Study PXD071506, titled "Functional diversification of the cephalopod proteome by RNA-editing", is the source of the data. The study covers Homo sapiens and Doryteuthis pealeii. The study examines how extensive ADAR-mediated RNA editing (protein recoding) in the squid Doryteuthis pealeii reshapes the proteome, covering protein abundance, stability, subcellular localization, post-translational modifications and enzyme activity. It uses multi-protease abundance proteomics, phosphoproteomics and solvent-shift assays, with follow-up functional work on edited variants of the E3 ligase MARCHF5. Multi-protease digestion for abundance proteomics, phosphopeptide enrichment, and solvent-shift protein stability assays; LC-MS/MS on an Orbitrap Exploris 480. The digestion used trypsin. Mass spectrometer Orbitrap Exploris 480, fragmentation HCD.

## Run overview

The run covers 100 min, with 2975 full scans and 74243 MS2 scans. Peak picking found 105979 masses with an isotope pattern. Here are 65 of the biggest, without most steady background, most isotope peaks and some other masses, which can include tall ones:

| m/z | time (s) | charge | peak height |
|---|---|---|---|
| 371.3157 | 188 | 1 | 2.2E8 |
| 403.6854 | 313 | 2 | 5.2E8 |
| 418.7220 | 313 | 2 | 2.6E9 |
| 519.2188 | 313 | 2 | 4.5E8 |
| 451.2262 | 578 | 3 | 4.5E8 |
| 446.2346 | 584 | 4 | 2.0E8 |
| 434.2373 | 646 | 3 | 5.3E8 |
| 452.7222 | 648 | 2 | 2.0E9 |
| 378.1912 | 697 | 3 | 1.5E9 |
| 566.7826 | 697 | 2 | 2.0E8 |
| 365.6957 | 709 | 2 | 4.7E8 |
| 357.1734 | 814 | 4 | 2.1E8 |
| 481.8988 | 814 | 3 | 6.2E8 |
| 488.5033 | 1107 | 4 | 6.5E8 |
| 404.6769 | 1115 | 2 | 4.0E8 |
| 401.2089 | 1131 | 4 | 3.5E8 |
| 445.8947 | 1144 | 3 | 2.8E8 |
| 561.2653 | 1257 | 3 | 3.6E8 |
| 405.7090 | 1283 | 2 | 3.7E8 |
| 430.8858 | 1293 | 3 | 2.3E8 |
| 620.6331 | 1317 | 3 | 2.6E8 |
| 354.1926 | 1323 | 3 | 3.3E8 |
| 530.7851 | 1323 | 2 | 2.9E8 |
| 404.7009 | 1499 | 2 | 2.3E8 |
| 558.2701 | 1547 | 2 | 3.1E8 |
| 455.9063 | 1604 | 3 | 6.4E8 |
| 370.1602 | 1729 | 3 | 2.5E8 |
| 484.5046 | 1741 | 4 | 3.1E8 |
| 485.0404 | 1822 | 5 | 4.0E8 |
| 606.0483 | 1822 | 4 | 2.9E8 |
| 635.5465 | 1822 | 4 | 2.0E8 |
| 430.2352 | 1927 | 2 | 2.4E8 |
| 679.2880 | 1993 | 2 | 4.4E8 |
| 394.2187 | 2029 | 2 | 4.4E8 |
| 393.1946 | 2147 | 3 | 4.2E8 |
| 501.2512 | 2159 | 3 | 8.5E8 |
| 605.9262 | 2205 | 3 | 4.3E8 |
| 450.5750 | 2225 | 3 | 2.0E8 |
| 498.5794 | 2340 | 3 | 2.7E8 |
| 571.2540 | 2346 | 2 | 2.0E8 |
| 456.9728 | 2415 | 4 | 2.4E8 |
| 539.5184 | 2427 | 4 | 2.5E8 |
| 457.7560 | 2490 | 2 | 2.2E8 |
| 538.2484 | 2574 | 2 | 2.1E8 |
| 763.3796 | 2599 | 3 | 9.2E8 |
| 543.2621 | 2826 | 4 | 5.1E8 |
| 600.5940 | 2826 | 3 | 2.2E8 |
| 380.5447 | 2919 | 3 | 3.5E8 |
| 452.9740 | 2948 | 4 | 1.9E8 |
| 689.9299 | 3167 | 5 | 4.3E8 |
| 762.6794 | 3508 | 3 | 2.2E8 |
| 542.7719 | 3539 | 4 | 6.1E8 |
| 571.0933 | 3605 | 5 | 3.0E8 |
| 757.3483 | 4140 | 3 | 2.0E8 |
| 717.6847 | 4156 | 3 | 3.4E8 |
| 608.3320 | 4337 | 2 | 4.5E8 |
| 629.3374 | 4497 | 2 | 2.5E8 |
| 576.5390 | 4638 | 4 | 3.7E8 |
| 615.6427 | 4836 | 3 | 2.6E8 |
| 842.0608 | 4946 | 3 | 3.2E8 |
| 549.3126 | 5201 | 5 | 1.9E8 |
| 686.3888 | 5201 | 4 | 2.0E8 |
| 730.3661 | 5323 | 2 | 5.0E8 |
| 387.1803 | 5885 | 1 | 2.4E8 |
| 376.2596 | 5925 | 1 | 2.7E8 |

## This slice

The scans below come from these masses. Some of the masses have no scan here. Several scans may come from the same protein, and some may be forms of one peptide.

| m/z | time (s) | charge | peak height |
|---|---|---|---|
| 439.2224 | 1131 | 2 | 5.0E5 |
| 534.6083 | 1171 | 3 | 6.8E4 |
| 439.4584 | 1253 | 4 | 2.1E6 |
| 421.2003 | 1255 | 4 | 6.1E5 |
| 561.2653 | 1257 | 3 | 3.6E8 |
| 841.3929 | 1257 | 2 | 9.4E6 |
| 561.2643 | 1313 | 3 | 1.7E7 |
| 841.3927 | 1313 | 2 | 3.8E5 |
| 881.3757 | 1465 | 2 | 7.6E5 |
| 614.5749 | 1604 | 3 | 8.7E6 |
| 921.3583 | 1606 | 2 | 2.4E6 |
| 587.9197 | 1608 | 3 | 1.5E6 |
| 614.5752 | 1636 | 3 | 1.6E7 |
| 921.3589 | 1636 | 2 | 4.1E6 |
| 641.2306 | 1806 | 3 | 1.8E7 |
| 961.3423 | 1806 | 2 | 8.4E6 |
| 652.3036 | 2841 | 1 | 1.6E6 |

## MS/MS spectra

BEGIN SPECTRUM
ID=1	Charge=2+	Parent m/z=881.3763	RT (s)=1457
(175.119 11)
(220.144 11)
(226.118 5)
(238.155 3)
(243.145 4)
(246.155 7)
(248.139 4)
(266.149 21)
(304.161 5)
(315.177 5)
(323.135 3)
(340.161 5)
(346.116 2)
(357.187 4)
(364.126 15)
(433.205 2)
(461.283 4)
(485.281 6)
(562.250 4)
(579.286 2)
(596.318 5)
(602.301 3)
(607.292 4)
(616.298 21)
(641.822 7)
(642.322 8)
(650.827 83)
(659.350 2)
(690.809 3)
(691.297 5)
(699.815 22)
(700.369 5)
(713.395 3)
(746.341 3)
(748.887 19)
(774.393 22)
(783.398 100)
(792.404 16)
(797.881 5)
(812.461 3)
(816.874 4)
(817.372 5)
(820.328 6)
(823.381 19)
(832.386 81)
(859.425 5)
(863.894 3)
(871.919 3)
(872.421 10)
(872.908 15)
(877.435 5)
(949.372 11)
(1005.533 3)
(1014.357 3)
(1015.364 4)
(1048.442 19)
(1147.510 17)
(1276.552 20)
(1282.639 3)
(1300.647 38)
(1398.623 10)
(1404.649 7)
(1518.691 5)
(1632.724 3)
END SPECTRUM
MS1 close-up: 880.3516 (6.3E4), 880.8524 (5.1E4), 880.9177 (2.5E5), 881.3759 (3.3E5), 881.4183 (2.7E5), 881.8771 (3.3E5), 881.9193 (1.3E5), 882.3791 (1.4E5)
Best hit: S[+79.9663]PVPS[+79.9663]EKAESEKSAR
Probability: 0.80
Runners-up: S[+79.9663]PVPSEKAES[+79.9663]EKSAR (0.15); S[+79.9663]PVPSEKAESEKS[+79.9663]AR (0.05)
These differ only in where the modification sits.
From: Neurofilament protein (NF220, Q25388, Doryteuthis pealeii)
Marked peaks (best match): y1 at 175.119; y2 at 246.155; y4 at 461.283; y8 at 877.435; y9 at 1005.533; y12 at 1398.623; y12²⁺ at 699.815; y14²⁺ at 797.881; b3 at 364.126; y3-H2O at 315.177; y6-H2O at 659.350; y8-H2O at 859.425; y11-H3PO4²⁺ at 602.301; y12-H3PO4 at 1300.647; y12-H3PO4²⁺ at 650.827; y12-H2O²⁺ at 690.809; y12-NH3²⁺ at 691.297; y14-H3PO4²⁺ at 748.887; b3-H3PO4 at 266.149; b3-H2O at 346.116; prec-H3PO4²⁺ at 832.386

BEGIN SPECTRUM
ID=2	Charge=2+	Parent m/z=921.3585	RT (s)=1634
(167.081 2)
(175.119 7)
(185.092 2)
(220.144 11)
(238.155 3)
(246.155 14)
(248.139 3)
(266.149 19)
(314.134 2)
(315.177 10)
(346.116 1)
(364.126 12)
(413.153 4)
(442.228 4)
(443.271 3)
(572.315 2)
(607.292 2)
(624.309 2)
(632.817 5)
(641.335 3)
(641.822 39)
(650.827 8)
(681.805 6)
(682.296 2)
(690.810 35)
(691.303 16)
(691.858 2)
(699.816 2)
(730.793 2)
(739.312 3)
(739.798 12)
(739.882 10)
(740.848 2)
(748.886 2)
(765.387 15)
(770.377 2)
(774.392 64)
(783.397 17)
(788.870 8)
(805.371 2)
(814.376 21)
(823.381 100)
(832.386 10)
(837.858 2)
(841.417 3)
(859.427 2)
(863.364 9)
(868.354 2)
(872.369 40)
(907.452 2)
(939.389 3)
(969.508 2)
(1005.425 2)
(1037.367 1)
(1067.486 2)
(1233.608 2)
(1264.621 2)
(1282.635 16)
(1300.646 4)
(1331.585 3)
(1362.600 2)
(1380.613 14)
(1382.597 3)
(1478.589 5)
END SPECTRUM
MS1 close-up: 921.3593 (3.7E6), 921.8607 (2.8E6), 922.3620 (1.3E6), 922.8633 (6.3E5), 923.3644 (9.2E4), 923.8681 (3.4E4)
Best hit: S[+79.9663]PVPSEKAES[+79.9663]EKS[+79.9663]AR
Probability: 0.99
Runners-up: none
From: Neurofilament protein (NF220, Q25388, Doryteuthis pealeii)
Marked peaks: y1 at 175.119; y2 at 246.155; y3 at 413.153; y8 at 1037.367; y12 at 1478.589; y12²⁺ at 739.798; y14²⁺ at 837.858; b3 at 364.126; b9 at 1005.425; y3-H3PO4 at 315.177; y4-H3PO4 at 443.271; y5-H3PO4 at 572.315; y6-H3PO4 at 739.312; y7-H3PO4 at 868.354; y8-H3PO4 at 939.389; y9-H3PO4 at 1067.486; y12-H3PO4 at 1380.613; y12-H3PO4²⁺ at 690.810; y12-H2O²⁺ at 730.793; y14-H3PO4²⁺ at 788.870; b2-H3PO4 at 167.081; b3-H3PO4 at 266.149; b3-H2O at 346.116; b9-H3PO4 at 907.452; b12-H3PO4 at 1331.585; prec-H3PO4²⁺ at 872.369; int(PSE) at 314.134; int(PSEK) at 442.228

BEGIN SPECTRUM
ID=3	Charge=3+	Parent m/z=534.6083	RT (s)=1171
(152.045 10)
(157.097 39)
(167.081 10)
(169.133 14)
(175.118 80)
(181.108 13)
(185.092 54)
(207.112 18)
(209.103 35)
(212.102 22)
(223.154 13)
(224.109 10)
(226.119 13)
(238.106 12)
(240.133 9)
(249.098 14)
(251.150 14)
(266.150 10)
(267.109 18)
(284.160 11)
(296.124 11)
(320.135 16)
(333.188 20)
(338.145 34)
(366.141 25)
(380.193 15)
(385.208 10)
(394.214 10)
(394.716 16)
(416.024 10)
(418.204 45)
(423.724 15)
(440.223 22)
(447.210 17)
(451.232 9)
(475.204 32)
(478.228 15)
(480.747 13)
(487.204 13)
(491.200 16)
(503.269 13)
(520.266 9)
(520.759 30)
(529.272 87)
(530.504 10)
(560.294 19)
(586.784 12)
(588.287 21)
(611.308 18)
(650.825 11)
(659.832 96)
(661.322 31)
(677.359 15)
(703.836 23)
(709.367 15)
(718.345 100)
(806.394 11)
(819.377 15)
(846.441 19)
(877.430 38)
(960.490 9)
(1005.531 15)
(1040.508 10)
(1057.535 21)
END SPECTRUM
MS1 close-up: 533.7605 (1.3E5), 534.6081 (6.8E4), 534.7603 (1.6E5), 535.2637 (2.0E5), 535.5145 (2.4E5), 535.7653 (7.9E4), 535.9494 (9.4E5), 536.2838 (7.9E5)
Best hit: SPVPSEKAESEKSAR
Probability: 0.99
Runners-up: none
From: Neurofilament protein (NF220, Q25388, Doryteuthis pealeii)
Marked peaks: y1 at 175.118; y3 at 333.188; y6 at 677.359; y7 at 806.394; y8 at 877.430; y9 at 1005.531; y9²⁺ at 503.269; y11²⁺ at 611.308; y12²⁺ at 659.832; y12³⁺ at 440.223; y13²⁺ at 709.367; b2 at 185.092; b3 at 284.160; y12-H2O²⁺ at 650.825; b2-H2O at 167.081; b3-H2O at 266.150; a2 at 157.097

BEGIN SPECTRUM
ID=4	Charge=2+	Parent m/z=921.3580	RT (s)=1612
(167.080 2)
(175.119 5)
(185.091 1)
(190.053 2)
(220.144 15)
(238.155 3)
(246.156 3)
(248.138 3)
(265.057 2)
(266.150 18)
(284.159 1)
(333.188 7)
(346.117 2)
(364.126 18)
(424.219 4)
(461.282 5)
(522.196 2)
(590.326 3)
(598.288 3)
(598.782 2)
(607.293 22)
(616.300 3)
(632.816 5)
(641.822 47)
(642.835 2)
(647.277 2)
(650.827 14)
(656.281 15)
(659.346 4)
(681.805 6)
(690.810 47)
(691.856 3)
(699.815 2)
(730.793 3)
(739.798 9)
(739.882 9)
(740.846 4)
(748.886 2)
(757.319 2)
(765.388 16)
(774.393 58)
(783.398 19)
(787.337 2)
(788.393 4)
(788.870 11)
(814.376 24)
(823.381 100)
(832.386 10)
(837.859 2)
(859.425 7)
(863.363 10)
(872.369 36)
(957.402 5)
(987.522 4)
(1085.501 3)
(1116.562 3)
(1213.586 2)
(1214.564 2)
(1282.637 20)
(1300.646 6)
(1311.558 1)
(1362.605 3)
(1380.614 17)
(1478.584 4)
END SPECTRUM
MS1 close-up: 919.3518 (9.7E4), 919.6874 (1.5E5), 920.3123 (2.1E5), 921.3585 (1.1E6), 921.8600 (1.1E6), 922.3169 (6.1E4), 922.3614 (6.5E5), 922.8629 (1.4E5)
Same precursor as scan 2 and at about the same time. A modification may sit on another residue here, which would move the fragments between the two sites. Recurring here: scan 2's b3, y1, y2, y12, y12²⁺ and y14²⁺.
Best hit: S[+79.9663]PVPS[+79.9663]EKAES[+79.9663]EKSAR
Probability: 0.99
Runners-up: none
From: Neurofilament protein (NF220, Q25388, Doryteuthis pealeii)
Marked peaks: y1 at 175.119; y2 at 246.156; y3 at 333.188; y4 at 461.282; y5 at 590.326; y6 at 757.319; y8 at 957.402; y9 at 1085.501; y12 at 1478.584; y12²⁺ at 739.798; y14²⁺ at 837.859; b2 at 265.057; b3 at 364.126; y6-H3PO4 at 659.346; y7-H3PO4 at 788.393; y8-H3PO4 at 859.425; y9-H3PO4 at 987.522; y10-H3PO4 at 1116.562; y12-H3PO4 at 1380.614; y12-H3PO4²⁺ at 690.810; y12-H2O²⁺ at 730.793; y14-H3PO4²⁺ at 788.870; b2-H3PO4 at 167.080; b3-H3PO4 at 266.150; b3-H2O at 346.117; b7-H3PO4 at 787.337; prec-H3PO4²⁺ at 872.369; int(PS[+79.9663]EK) at 522.196

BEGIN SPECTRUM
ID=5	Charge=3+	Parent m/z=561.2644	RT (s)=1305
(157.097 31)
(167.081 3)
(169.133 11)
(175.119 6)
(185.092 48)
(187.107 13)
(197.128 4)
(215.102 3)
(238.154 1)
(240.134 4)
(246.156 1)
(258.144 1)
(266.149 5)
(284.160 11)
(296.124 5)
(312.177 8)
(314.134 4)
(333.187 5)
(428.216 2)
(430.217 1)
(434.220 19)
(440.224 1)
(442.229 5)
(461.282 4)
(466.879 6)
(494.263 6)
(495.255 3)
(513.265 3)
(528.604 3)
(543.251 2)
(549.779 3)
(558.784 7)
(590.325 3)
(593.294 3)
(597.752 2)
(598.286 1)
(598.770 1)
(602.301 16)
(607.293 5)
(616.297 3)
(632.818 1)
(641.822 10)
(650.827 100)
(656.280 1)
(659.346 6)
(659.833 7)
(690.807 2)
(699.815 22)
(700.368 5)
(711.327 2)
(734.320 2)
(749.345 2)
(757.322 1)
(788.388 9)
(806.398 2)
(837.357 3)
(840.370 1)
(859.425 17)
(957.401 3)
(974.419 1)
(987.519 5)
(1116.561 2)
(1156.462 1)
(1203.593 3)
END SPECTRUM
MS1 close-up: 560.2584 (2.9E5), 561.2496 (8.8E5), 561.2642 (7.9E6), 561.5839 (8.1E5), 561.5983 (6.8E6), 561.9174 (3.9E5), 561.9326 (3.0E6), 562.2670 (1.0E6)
Compared with scan 4, the neutral mass is about 159.93 Da lighter. The peaks in common include that scan's y1, y2, y3, y4, y5, y6 and y8.
Best hit: SPVPSEKAES[+79.9663]EKSAR
Probability: 0.99
Runners-up: none
From: Neurofilament protein (NF220, Q25388, Doryteuthis pealeii)
Marked peaks: y1 at 175.119; y2 at 246.156; y3 at 333.187; y4 at 461.282; y5 at 590.325; y6 at 757.322; y8 at 957.401; y9²⁺ at 543.251; y12²⁺ at 699.815; y12³⁺ at 466.879; y13²⁺ at 749.345; b2 at 185.092; b3 at 284.160; y6-H3PO4 at 659.346; y7-H3PO4 at 788.388; y8-H3PO4 at 859.425; y8-H3PO4²⁺ at 430.217; y9-H3PO4 at 987.519; y9-H3PO4²⁺ at 494.263; y10-H3PO4 at 1116.561; y10-H3PO4²⁺ at 558.784; y10-H2O²⁺ at 598.770; y11-H3PO4 at 1203.593; y11-H3PO4²⁺ at 602.301; y12-H3PO4²⁺ at 650.827; y12-H2O²⁺ at 690.807; b2-H2O at 167.081; b3-H2O at 266.149; a2 at 157.097; prec-H3PO4³⁺ at 528.604; int(PV-CO) at 169.133; int(PV) at 197.128; int(EK-H2O) at 240.134; int(EK) at 258.144; int(PSE-H2O) at 296.124; int(PSE) at 314.134; int(PSEK) at 442.229; int(PSEKA) at 513.265

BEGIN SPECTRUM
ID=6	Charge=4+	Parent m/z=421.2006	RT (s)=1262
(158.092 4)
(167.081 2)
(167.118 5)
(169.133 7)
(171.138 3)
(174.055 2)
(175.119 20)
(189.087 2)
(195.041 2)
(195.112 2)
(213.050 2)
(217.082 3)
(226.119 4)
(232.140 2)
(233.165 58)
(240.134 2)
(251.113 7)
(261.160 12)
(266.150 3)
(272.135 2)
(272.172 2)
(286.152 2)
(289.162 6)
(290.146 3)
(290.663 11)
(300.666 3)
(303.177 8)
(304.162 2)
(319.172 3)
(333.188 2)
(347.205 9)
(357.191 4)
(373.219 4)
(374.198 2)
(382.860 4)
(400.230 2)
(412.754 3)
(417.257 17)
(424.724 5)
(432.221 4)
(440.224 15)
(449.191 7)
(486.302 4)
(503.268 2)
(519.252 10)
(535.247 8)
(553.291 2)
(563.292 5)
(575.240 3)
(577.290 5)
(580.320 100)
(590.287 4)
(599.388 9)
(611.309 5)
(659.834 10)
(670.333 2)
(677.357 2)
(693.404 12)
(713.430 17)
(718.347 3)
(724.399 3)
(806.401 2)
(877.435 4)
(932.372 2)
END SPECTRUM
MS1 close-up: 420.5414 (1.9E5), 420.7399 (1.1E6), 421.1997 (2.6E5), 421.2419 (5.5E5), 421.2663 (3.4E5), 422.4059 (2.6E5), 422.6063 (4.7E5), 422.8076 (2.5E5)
Relative to scan 4, this peptide measures about 159.93 Da lighter. Shared peaks include scan 4's y1 and y3. Moved by the same mass, divided by the ion's charge: scan 4's y12²⁺ to 659.834.
Best hit: S[+79.9663]PVPSEKAESEKSAR
Probability: 0.90
Runners-up: none
From: Neurofilament protein (NF220, Q25388, Doryteuthis pealeii)
Marked peaks: y1 at 175.119; y3 at 333.188; y6 at 677.357; y7 at 806.401; y8 at 877.435; y9²⁺ at 503.268; y11²⁺ at 611.309; y12²⁺ at 659.834; y12³⁺ at 440.224; y1-NH3 at 158.092; b2-H3PO4 at 167.081; b3-H3PO4 at 266.150

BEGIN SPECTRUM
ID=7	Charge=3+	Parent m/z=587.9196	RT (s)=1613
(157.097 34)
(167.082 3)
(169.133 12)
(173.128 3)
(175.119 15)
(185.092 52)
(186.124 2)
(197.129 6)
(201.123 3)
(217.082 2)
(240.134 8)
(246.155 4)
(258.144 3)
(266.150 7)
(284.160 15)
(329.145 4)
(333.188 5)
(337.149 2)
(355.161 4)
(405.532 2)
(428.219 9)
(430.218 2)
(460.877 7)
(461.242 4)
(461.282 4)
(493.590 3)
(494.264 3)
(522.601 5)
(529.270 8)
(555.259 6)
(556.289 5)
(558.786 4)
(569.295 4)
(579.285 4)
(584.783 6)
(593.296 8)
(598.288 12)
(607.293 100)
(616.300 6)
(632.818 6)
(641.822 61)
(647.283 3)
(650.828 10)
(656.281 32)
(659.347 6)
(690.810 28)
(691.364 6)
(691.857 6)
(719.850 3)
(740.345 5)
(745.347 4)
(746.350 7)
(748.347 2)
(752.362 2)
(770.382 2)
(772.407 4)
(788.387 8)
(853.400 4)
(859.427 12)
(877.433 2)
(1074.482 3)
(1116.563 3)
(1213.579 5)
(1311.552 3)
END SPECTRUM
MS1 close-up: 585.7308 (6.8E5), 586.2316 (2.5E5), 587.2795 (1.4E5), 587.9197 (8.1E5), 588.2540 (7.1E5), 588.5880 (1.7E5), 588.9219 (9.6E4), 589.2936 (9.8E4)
Compared with scan 4, this peptide measures about 79.96 Da lighter. Recurring here: that scan's y1, y2, y3 and y4. Moved by the same mass: scan 4's b2 to 185.092, b3 to 284.160.
Best hit: SPVPS[+79.9663]EKAES[+79.9663]EKSAR
Probability: 0.99
Runners-up: none
From: Neurofilament protein (NF220, Q25388, Doryteuthis pealeii)
Marked peaks: y1 at 175.119; y2 at 246.155; y3 at 333.188; y4 at 461.282; b2 at 185.092; b3 at 284.160; y6-H3PO4 at 659.347; y7-H3PO4 at 788.387; y8-H3PO4 at 859.427; y8-H3PO4²⁺ at 430.218; y9-H3PO4²⁺ at 494.264; y10-H3PO4 at 1116.563; y10-H3PO4²⁺ at 558.786; y12-H3PO4²⁺ at 690.810; y13-H3PO4²⁺ at 740.345; b2-H2O at 167.082; b3-H2O at 266.150; a2 at 157.097; prec-H3PO4³⁺ at 555.259

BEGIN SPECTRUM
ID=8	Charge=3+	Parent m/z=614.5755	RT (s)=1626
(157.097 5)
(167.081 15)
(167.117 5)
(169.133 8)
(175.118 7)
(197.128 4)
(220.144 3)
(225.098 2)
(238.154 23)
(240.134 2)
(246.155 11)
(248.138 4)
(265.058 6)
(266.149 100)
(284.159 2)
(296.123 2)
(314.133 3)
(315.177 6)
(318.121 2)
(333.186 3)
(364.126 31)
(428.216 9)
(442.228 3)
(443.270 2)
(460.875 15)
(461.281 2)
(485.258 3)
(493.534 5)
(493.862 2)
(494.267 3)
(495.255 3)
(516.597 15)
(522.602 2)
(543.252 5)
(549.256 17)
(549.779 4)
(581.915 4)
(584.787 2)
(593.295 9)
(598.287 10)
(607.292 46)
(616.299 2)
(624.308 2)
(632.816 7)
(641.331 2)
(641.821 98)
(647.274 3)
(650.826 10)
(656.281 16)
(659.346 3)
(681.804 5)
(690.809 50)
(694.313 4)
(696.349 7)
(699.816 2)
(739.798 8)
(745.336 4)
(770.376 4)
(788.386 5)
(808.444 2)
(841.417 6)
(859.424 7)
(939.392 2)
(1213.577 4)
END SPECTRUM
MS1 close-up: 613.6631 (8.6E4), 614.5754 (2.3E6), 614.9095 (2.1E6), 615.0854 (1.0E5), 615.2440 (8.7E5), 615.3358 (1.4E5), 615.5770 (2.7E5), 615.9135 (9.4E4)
Same neutral mass as scan 2, at another charge and at about the same time. A modification may sit on another residue here, which would move the fragments between the two sites. Recurring here: that scan's b3, y1, y2 and y12²⁺.
Best hit: S[+79.9663]PVPS[+79.9663]EKAES[+79.9663]EKSAR
Probability: 0.90
Runners-up: none
From: Neurofilament protein (NF220, Q25388, Doryteuthis pealeii)
Marked peaks: y1 at 175.118; y2 at 246.155; y3 at 333.186; y4 at 461.281; y9²⁺ at 543.252; y12²⁺ at 739.798; y12³⁺ at 493.534; b2 at 265.058; b3 at 364.126; y3-H2O at 315.177; y4-H2O at 443.270; y6-H3PO4 at 659.346; y7-H3PO4 at 788.386; y8-H3PO4 at 859.424; y8-H2O at 939.392; y9-H3PO4²⁺ at 494.267; y12-H3PO4²⁺ at 690.809; b2-H3PO4 at 167.081; b3-H3PO4 at 266.149; prec-H3PO4³⁺ at 581.915; int(PV-CO) at 169.133; int(PV) at 197.128

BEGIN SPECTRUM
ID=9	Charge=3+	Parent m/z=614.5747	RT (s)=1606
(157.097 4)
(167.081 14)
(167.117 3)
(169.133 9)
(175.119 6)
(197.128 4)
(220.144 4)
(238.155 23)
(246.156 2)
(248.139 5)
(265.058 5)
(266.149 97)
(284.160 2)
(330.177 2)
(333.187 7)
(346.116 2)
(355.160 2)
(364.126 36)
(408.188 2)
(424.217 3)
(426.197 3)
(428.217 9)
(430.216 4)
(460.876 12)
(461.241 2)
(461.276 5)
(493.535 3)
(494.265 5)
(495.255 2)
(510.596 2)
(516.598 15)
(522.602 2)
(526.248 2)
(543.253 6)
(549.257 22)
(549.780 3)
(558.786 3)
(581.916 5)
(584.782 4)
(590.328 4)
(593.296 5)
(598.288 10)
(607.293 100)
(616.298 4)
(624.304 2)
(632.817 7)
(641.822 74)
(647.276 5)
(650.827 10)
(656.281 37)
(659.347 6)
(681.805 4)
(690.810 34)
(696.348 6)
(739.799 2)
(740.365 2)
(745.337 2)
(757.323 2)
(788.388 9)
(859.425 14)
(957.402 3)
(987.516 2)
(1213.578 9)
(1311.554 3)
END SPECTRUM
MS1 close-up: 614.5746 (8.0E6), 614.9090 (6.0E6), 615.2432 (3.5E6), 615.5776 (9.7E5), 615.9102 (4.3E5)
Same neutral mass as scan 2, at another charge and at about the same time. A modification may sit on another residue here, which would move the fragments between the two sites. Recurring here: that scan's b3, y1, y2 and y12²⁺.
Best hit: S[+79.9663]PVPS[+79.9663]EKAES[+79.9663]EKSAR
Probability: 0.95
Runners-up: none
From: Neurofilament protein (NF220, Q25388, Doryteuthis pealeii)
Marked peaks: y1 at 175.119; y2 at 246.156; y3 at 333.187; y5 at 590.328; y6 at 757.323; y8 at 957.402; y9²⁺ at 543.253; y12²⁺ at 739.799; y12³⁺ at 493.535; b2 at 265.058; b3 at 364.126; y6-H3PO4 at 659.347; y6-H3PO4²⁺ at 330.177; y7-H3PO4 at 788.388; y8-H3PO4 at 859.425; y8-H3PO4²⁺ at 430.216; y9-H3PO4 at 987.516; y9-H3PO4²⁺ at 494.265; y10-H3PO4²⁺ at 558.786; y12-H3PO4²⁺ at 690.810; b2-H3PO4 at 167.081; b3-H3PO4 at 266.149; b3-H2O at 346.116; prec-H3PO4³⁺ at 581.916

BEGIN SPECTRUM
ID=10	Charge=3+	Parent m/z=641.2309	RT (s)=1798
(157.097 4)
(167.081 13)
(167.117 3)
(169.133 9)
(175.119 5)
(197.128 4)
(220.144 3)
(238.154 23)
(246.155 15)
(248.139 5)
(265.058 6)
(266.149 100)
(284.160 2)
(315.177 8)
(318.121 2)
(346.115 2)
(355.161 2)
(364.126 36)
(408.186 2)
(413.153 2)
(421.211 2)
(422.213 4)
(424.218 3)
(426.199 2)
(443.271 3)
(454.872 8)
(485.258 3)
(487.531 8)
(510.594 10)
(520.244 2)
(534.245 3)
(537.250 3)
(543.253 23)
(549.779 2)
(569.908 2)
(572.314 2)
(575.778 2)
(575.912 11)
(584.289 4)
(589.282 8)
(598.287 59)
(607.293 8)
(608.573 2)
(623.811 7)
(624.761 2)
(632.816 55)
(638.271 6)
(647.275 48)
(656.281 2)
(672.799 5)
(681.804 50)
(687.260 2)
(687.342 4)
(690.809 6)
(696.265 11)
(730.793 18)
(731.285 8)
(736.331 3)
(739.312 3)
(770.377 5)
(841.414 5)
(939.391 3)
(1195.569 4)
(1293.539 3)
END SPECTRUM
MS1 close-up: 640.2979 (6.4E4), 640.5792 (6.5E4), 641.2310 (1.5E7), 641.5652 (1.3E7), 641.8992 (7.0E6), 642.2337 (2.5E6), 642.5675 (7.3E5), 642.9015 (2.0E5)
Against scan 8, the neutral mass is about 79.97 Da heavier. The peaks in common include scan 8's b2, b3, y1 and y2. Moved by the same mass: scan 8's y3 to 413.153.
Best hit: S[+79.9663]PVPS[+79.9663]EKAES[+79.9663]EKS[+79.9663]AR
Probability: 0.98
Runners-up: none
From: Neurofilament protein (NF220, Q25388, Doryteuthis pealeii)
Marked peaks: y1 at 175.119; y2 at 246.155; y3 at 413.153; b2 at 265.058; b3 at 364.126; y3-H3PO4 at 315.177; y4-H3PO4 at 443.271; y5-H3PO4 at 572.314; y6-H3PO4 at 739.312; y8-H3PO4 at 939.391; y9-H3PO4²⁺ at 534.245; y12-H3PO4²⁺ at 730.793; b2-H3PO4 at 167.081; b3-H3PO4 at 266.149; b3-H2O at 346.115; prec-H3PO4³⁺ at 608.573

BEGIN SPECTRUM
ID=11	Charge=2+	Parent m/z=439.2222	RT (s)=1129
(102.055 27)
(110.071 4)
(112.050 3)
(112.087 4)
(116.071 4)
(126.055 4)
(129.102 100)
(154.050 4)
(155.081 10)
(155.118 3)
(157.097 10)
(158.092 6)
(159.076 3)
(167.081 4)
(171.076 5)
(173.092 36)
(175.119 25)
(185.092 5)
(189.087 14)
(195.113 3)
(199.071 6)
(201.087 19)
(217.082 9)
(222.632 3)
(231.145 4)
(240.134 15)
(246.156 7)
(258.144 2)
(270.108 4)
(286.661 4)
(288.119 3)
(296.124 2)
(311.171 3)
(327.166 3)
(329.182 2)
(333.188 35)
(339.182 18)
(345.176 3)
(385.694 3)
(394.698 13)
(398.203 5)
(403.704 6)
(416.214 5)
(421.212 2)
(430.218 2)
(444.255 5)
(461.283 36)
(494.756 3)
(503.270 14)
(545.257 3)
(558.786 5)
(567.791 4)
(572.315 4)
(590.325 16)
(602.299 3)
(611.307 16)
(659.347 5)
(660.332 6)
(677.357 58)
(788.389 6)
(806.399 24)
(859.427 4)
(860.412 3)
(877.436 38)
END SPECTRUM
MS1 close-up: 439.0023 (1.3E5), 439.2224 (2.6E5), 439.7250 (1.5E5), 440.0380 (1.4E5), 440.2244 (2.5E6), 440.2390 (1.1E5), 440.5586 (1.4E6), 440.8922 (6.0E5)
Compared with scan 3, the neutral mass is about 724.37 Da lighter. Shared peaks include that scan's y1, y3, y6 and y7.
Best hit: AESEKSAR
Probability: 0.98
Runners-up: none
From: Neurofilament protein (NF220, Q25388, Doryteuthis pealeii)
Marked peaks: y1 at 175.119; y2 at 246.156; y3 at 333.188; y4 at 461.283; y4²⁺ at 231.145; y5 at 590.325; y6 at 677.357; y6²⁺ at 339.182; y7 at 806.399; y7²⁺ at 403.704; b2 at 201.087; b3 at 288.119; b5 at 545.257; y1-NH3 at 158.092; y4-NH3 at 444.255; y4-NH3²⁺ at 222.632; y5-H2O at 572.315; y5-H2O²⁺ at 286.661; y6-H2O at 659.347; y6-NH3 at 660.332; y7-H2O at 788.389; y7-H2O²⁺ at 394.698; b3-H2O at 270.108; a2 at 173.092; prec-H2O²⁺ at 430.218; prec at 877.436; int(SA) at 159.076; int(ES-CO) at 189.087; int(ES-H2O) at 199.071; int(ES) at 217.082; int(EK-H2O) at 240.134; int(EK) at 258.144; int(SEK-H2O) at 327.166; int(SEK) at 345.176; int(EKSA) at 416.214; imm E at 102.055; imm R-NH3 at 112.087

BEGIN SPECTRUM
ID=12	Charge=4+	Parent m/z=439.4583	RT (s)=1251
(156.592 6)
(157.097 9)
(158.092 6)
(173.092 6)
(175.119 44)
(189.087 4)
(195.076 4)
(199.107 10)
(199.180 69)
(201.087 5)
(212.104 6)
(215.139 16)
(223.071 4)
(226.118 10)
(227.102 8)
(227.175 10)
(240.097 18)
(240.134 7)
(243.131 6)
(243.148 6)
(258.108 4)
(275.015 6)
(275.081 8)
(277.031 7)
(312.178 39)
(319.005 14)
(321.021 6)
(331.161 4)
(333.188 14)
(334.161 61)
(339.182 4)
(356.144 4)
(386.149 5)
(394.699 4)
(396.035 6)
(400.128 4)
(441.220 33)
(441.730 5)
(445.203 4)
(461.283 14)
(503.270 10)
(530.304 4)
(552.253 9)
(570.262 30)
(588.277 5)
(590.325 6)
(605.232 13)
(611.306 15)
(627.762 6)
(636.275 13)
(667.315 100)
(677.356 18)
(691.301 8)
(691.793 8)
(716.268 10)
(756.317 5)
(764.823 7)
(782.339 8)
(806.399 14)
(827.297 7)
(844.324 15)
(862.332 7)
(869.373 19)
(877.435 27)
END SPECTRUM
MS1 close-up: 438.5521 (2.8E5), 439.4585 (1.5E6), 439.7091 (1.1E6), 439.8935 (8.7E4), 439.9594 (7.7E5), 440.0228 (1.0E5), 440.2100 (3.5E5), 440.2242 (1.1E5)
Best hit: S[+79.9663]PVPSEKAAESEKSAR as its M+2 isotope
Probability: 0.75
Runners-up: SPVPS[+79.9663]EKAAESEKSAR as its M+2 isotope (0.15)
These differ only in where the modification sits.
From: Neurofilament protein (NF220, Q25388, Doryteuthis pealeii)
Marked peaks (best match): y1 at 175.119; y3 at 333.188; y4 at 461.283; y5 at 590.325; y6 at 677.356; y6²⁺ at 339.182; y7 at 806.399; y8 at 877.435; y1-NH3 at 158.092; y7-H2O²⁺ at 394.699

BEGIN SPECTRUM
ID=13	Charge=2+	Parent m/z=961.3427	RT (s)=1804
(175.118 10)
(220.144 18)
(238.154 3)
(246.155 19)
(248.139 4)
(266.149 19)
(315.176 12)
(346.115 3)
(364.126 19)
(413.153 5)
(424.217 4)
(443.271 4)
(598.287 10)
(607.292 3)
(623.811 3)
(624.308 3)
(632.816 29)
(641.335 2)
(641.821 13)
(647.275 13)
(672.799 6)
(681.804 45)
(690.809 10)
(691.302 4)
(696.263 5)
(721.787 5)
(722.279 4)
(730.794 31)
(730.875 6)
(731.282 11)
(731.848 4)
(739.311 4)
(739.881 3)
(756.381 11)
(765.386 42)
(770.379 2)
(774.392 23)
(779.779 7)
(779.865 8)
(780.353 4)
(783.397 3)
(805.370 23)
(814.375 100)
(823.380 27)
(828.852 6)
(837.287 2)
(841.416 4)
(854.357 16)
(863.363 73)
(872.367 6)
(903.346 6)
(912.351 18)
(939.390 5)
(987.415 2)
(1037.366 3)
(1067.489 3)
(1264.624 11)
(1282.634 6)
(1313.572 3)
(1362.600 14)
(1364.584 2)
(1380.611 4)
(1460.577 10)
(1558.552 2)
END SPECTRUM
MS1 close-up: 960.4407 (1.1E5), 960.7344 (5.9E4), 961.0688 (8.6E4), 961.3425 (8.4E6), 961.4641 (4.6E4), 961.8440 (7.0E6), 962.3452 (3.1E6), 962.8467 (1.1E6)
The same neutral mass as scan 10, at another charge and at about the same time. The peaks in common include that scan's b3, y1, y2 and y3.
Best hit: S[+79.9663]PVPS[+79.9663]EKAES[+79.9663]EKS[+79.9663]AR
Probability: 0.99
Runners-up: none
From: Neurofilament protein (NF220, Q25388, Doryteuthis pealeii)
Marked peaks: y1 at 175.118; y2 at 246.155; y3 at 413.153; y6 at 837.287; y8 at 1037.366; y12 at 1558.552; y12²⁺ at 779.779; b3 at 364.126; y3-H3PO4 at 315.176; y4-H3PO4 at 443.271; y6-H3PO4 at 739.311; y8-H3PO4 at 939.390; y9-H3PO4 at 1067.489; y12-H3PO4 at 1460.577; y12-H3PO4²⁺ at 730.794; y14-H3PO4²⁺ at 828.852; b3-H3PO4 at 266.149; b3-H2O at 346.115; b9-H3PO4 at 987.415; prec-H3PO4²⁺ at 912.351

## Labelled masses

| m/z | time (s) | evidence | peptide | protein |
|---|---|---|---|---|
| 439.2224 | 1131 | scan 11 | AESEKSAR | NF220 |
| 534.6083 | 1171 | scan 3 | SPVPSEKAESEKSAR | NF220 |
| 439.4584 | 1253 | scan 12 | S[+79.9663]PVPSEKAAESEKSAR as its M+2 isotope (site uncertain) | NF220 |
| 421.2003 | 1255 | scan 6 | S[+79.9663]PVPSEKAESEKSAR | NF220 |
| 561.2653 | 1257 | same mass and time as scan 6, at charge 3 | S[+79.9663]PVPSEKAESEKSAR | NF220 |
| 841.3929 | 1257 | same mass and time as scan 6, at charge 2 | S[+79.9663]PVPSEKAESEKSAR | NF220 |
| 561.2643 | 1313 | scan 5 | SPVPSEKAES[+79.9663]EKSAR | NF220 |
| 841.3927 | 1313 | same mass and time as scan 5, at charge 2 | SPVPSEKAES[+79.9663]EKSAR | NF220 |
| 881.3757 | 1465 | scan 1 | S[+79.9663]PVPS[+79.9663]EKAESEKSAR (site uncertain) | NF220 |
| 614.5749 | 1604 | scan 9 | S[+79.9663]PVPS[+79.9663]EKAES[+79.9663]EKSAR | NF220 |
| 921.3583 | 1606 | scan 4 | S[+79.9663]PVPS[+79.9663]EKAES[+79.9663]EKSAR | NF220 |
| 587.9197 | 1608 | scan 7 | SPVPS[+79.9663]EKAES[+79.9663]EKSAR | NF220 |
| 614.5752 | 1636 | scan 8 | S[+79.9663]PVPS[+79.9663]EKAES[+79.9663]EKSAR | NF220 |
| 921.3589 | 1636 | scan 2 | S[+79.9663]PVPSEKAES[+79.9663]EKS[+79.9663]AR | NF220 |
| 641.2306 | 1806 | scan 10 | S[+79.9663]PVPS[+79.9663]EKAES[+79.9663]EKS[+79.9663]AR | NF220 |
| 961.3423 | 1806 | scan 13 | S[+79.9663]PVPS[+79.9663]EKAES[+79.9663]EKS[+79.9663]AR | NF220 |
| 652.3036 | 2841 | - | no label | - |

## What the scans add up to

- Scans 1, 2, 3, 4, 5, 6, 7, 8, 9, 10, 11, 12 and 13: 3 peptides of Neurofilament protein (NF220, Q25388, Doryteuthis pealeii). These scans cover residues 921-935 and 960-975 of its 1200 residues.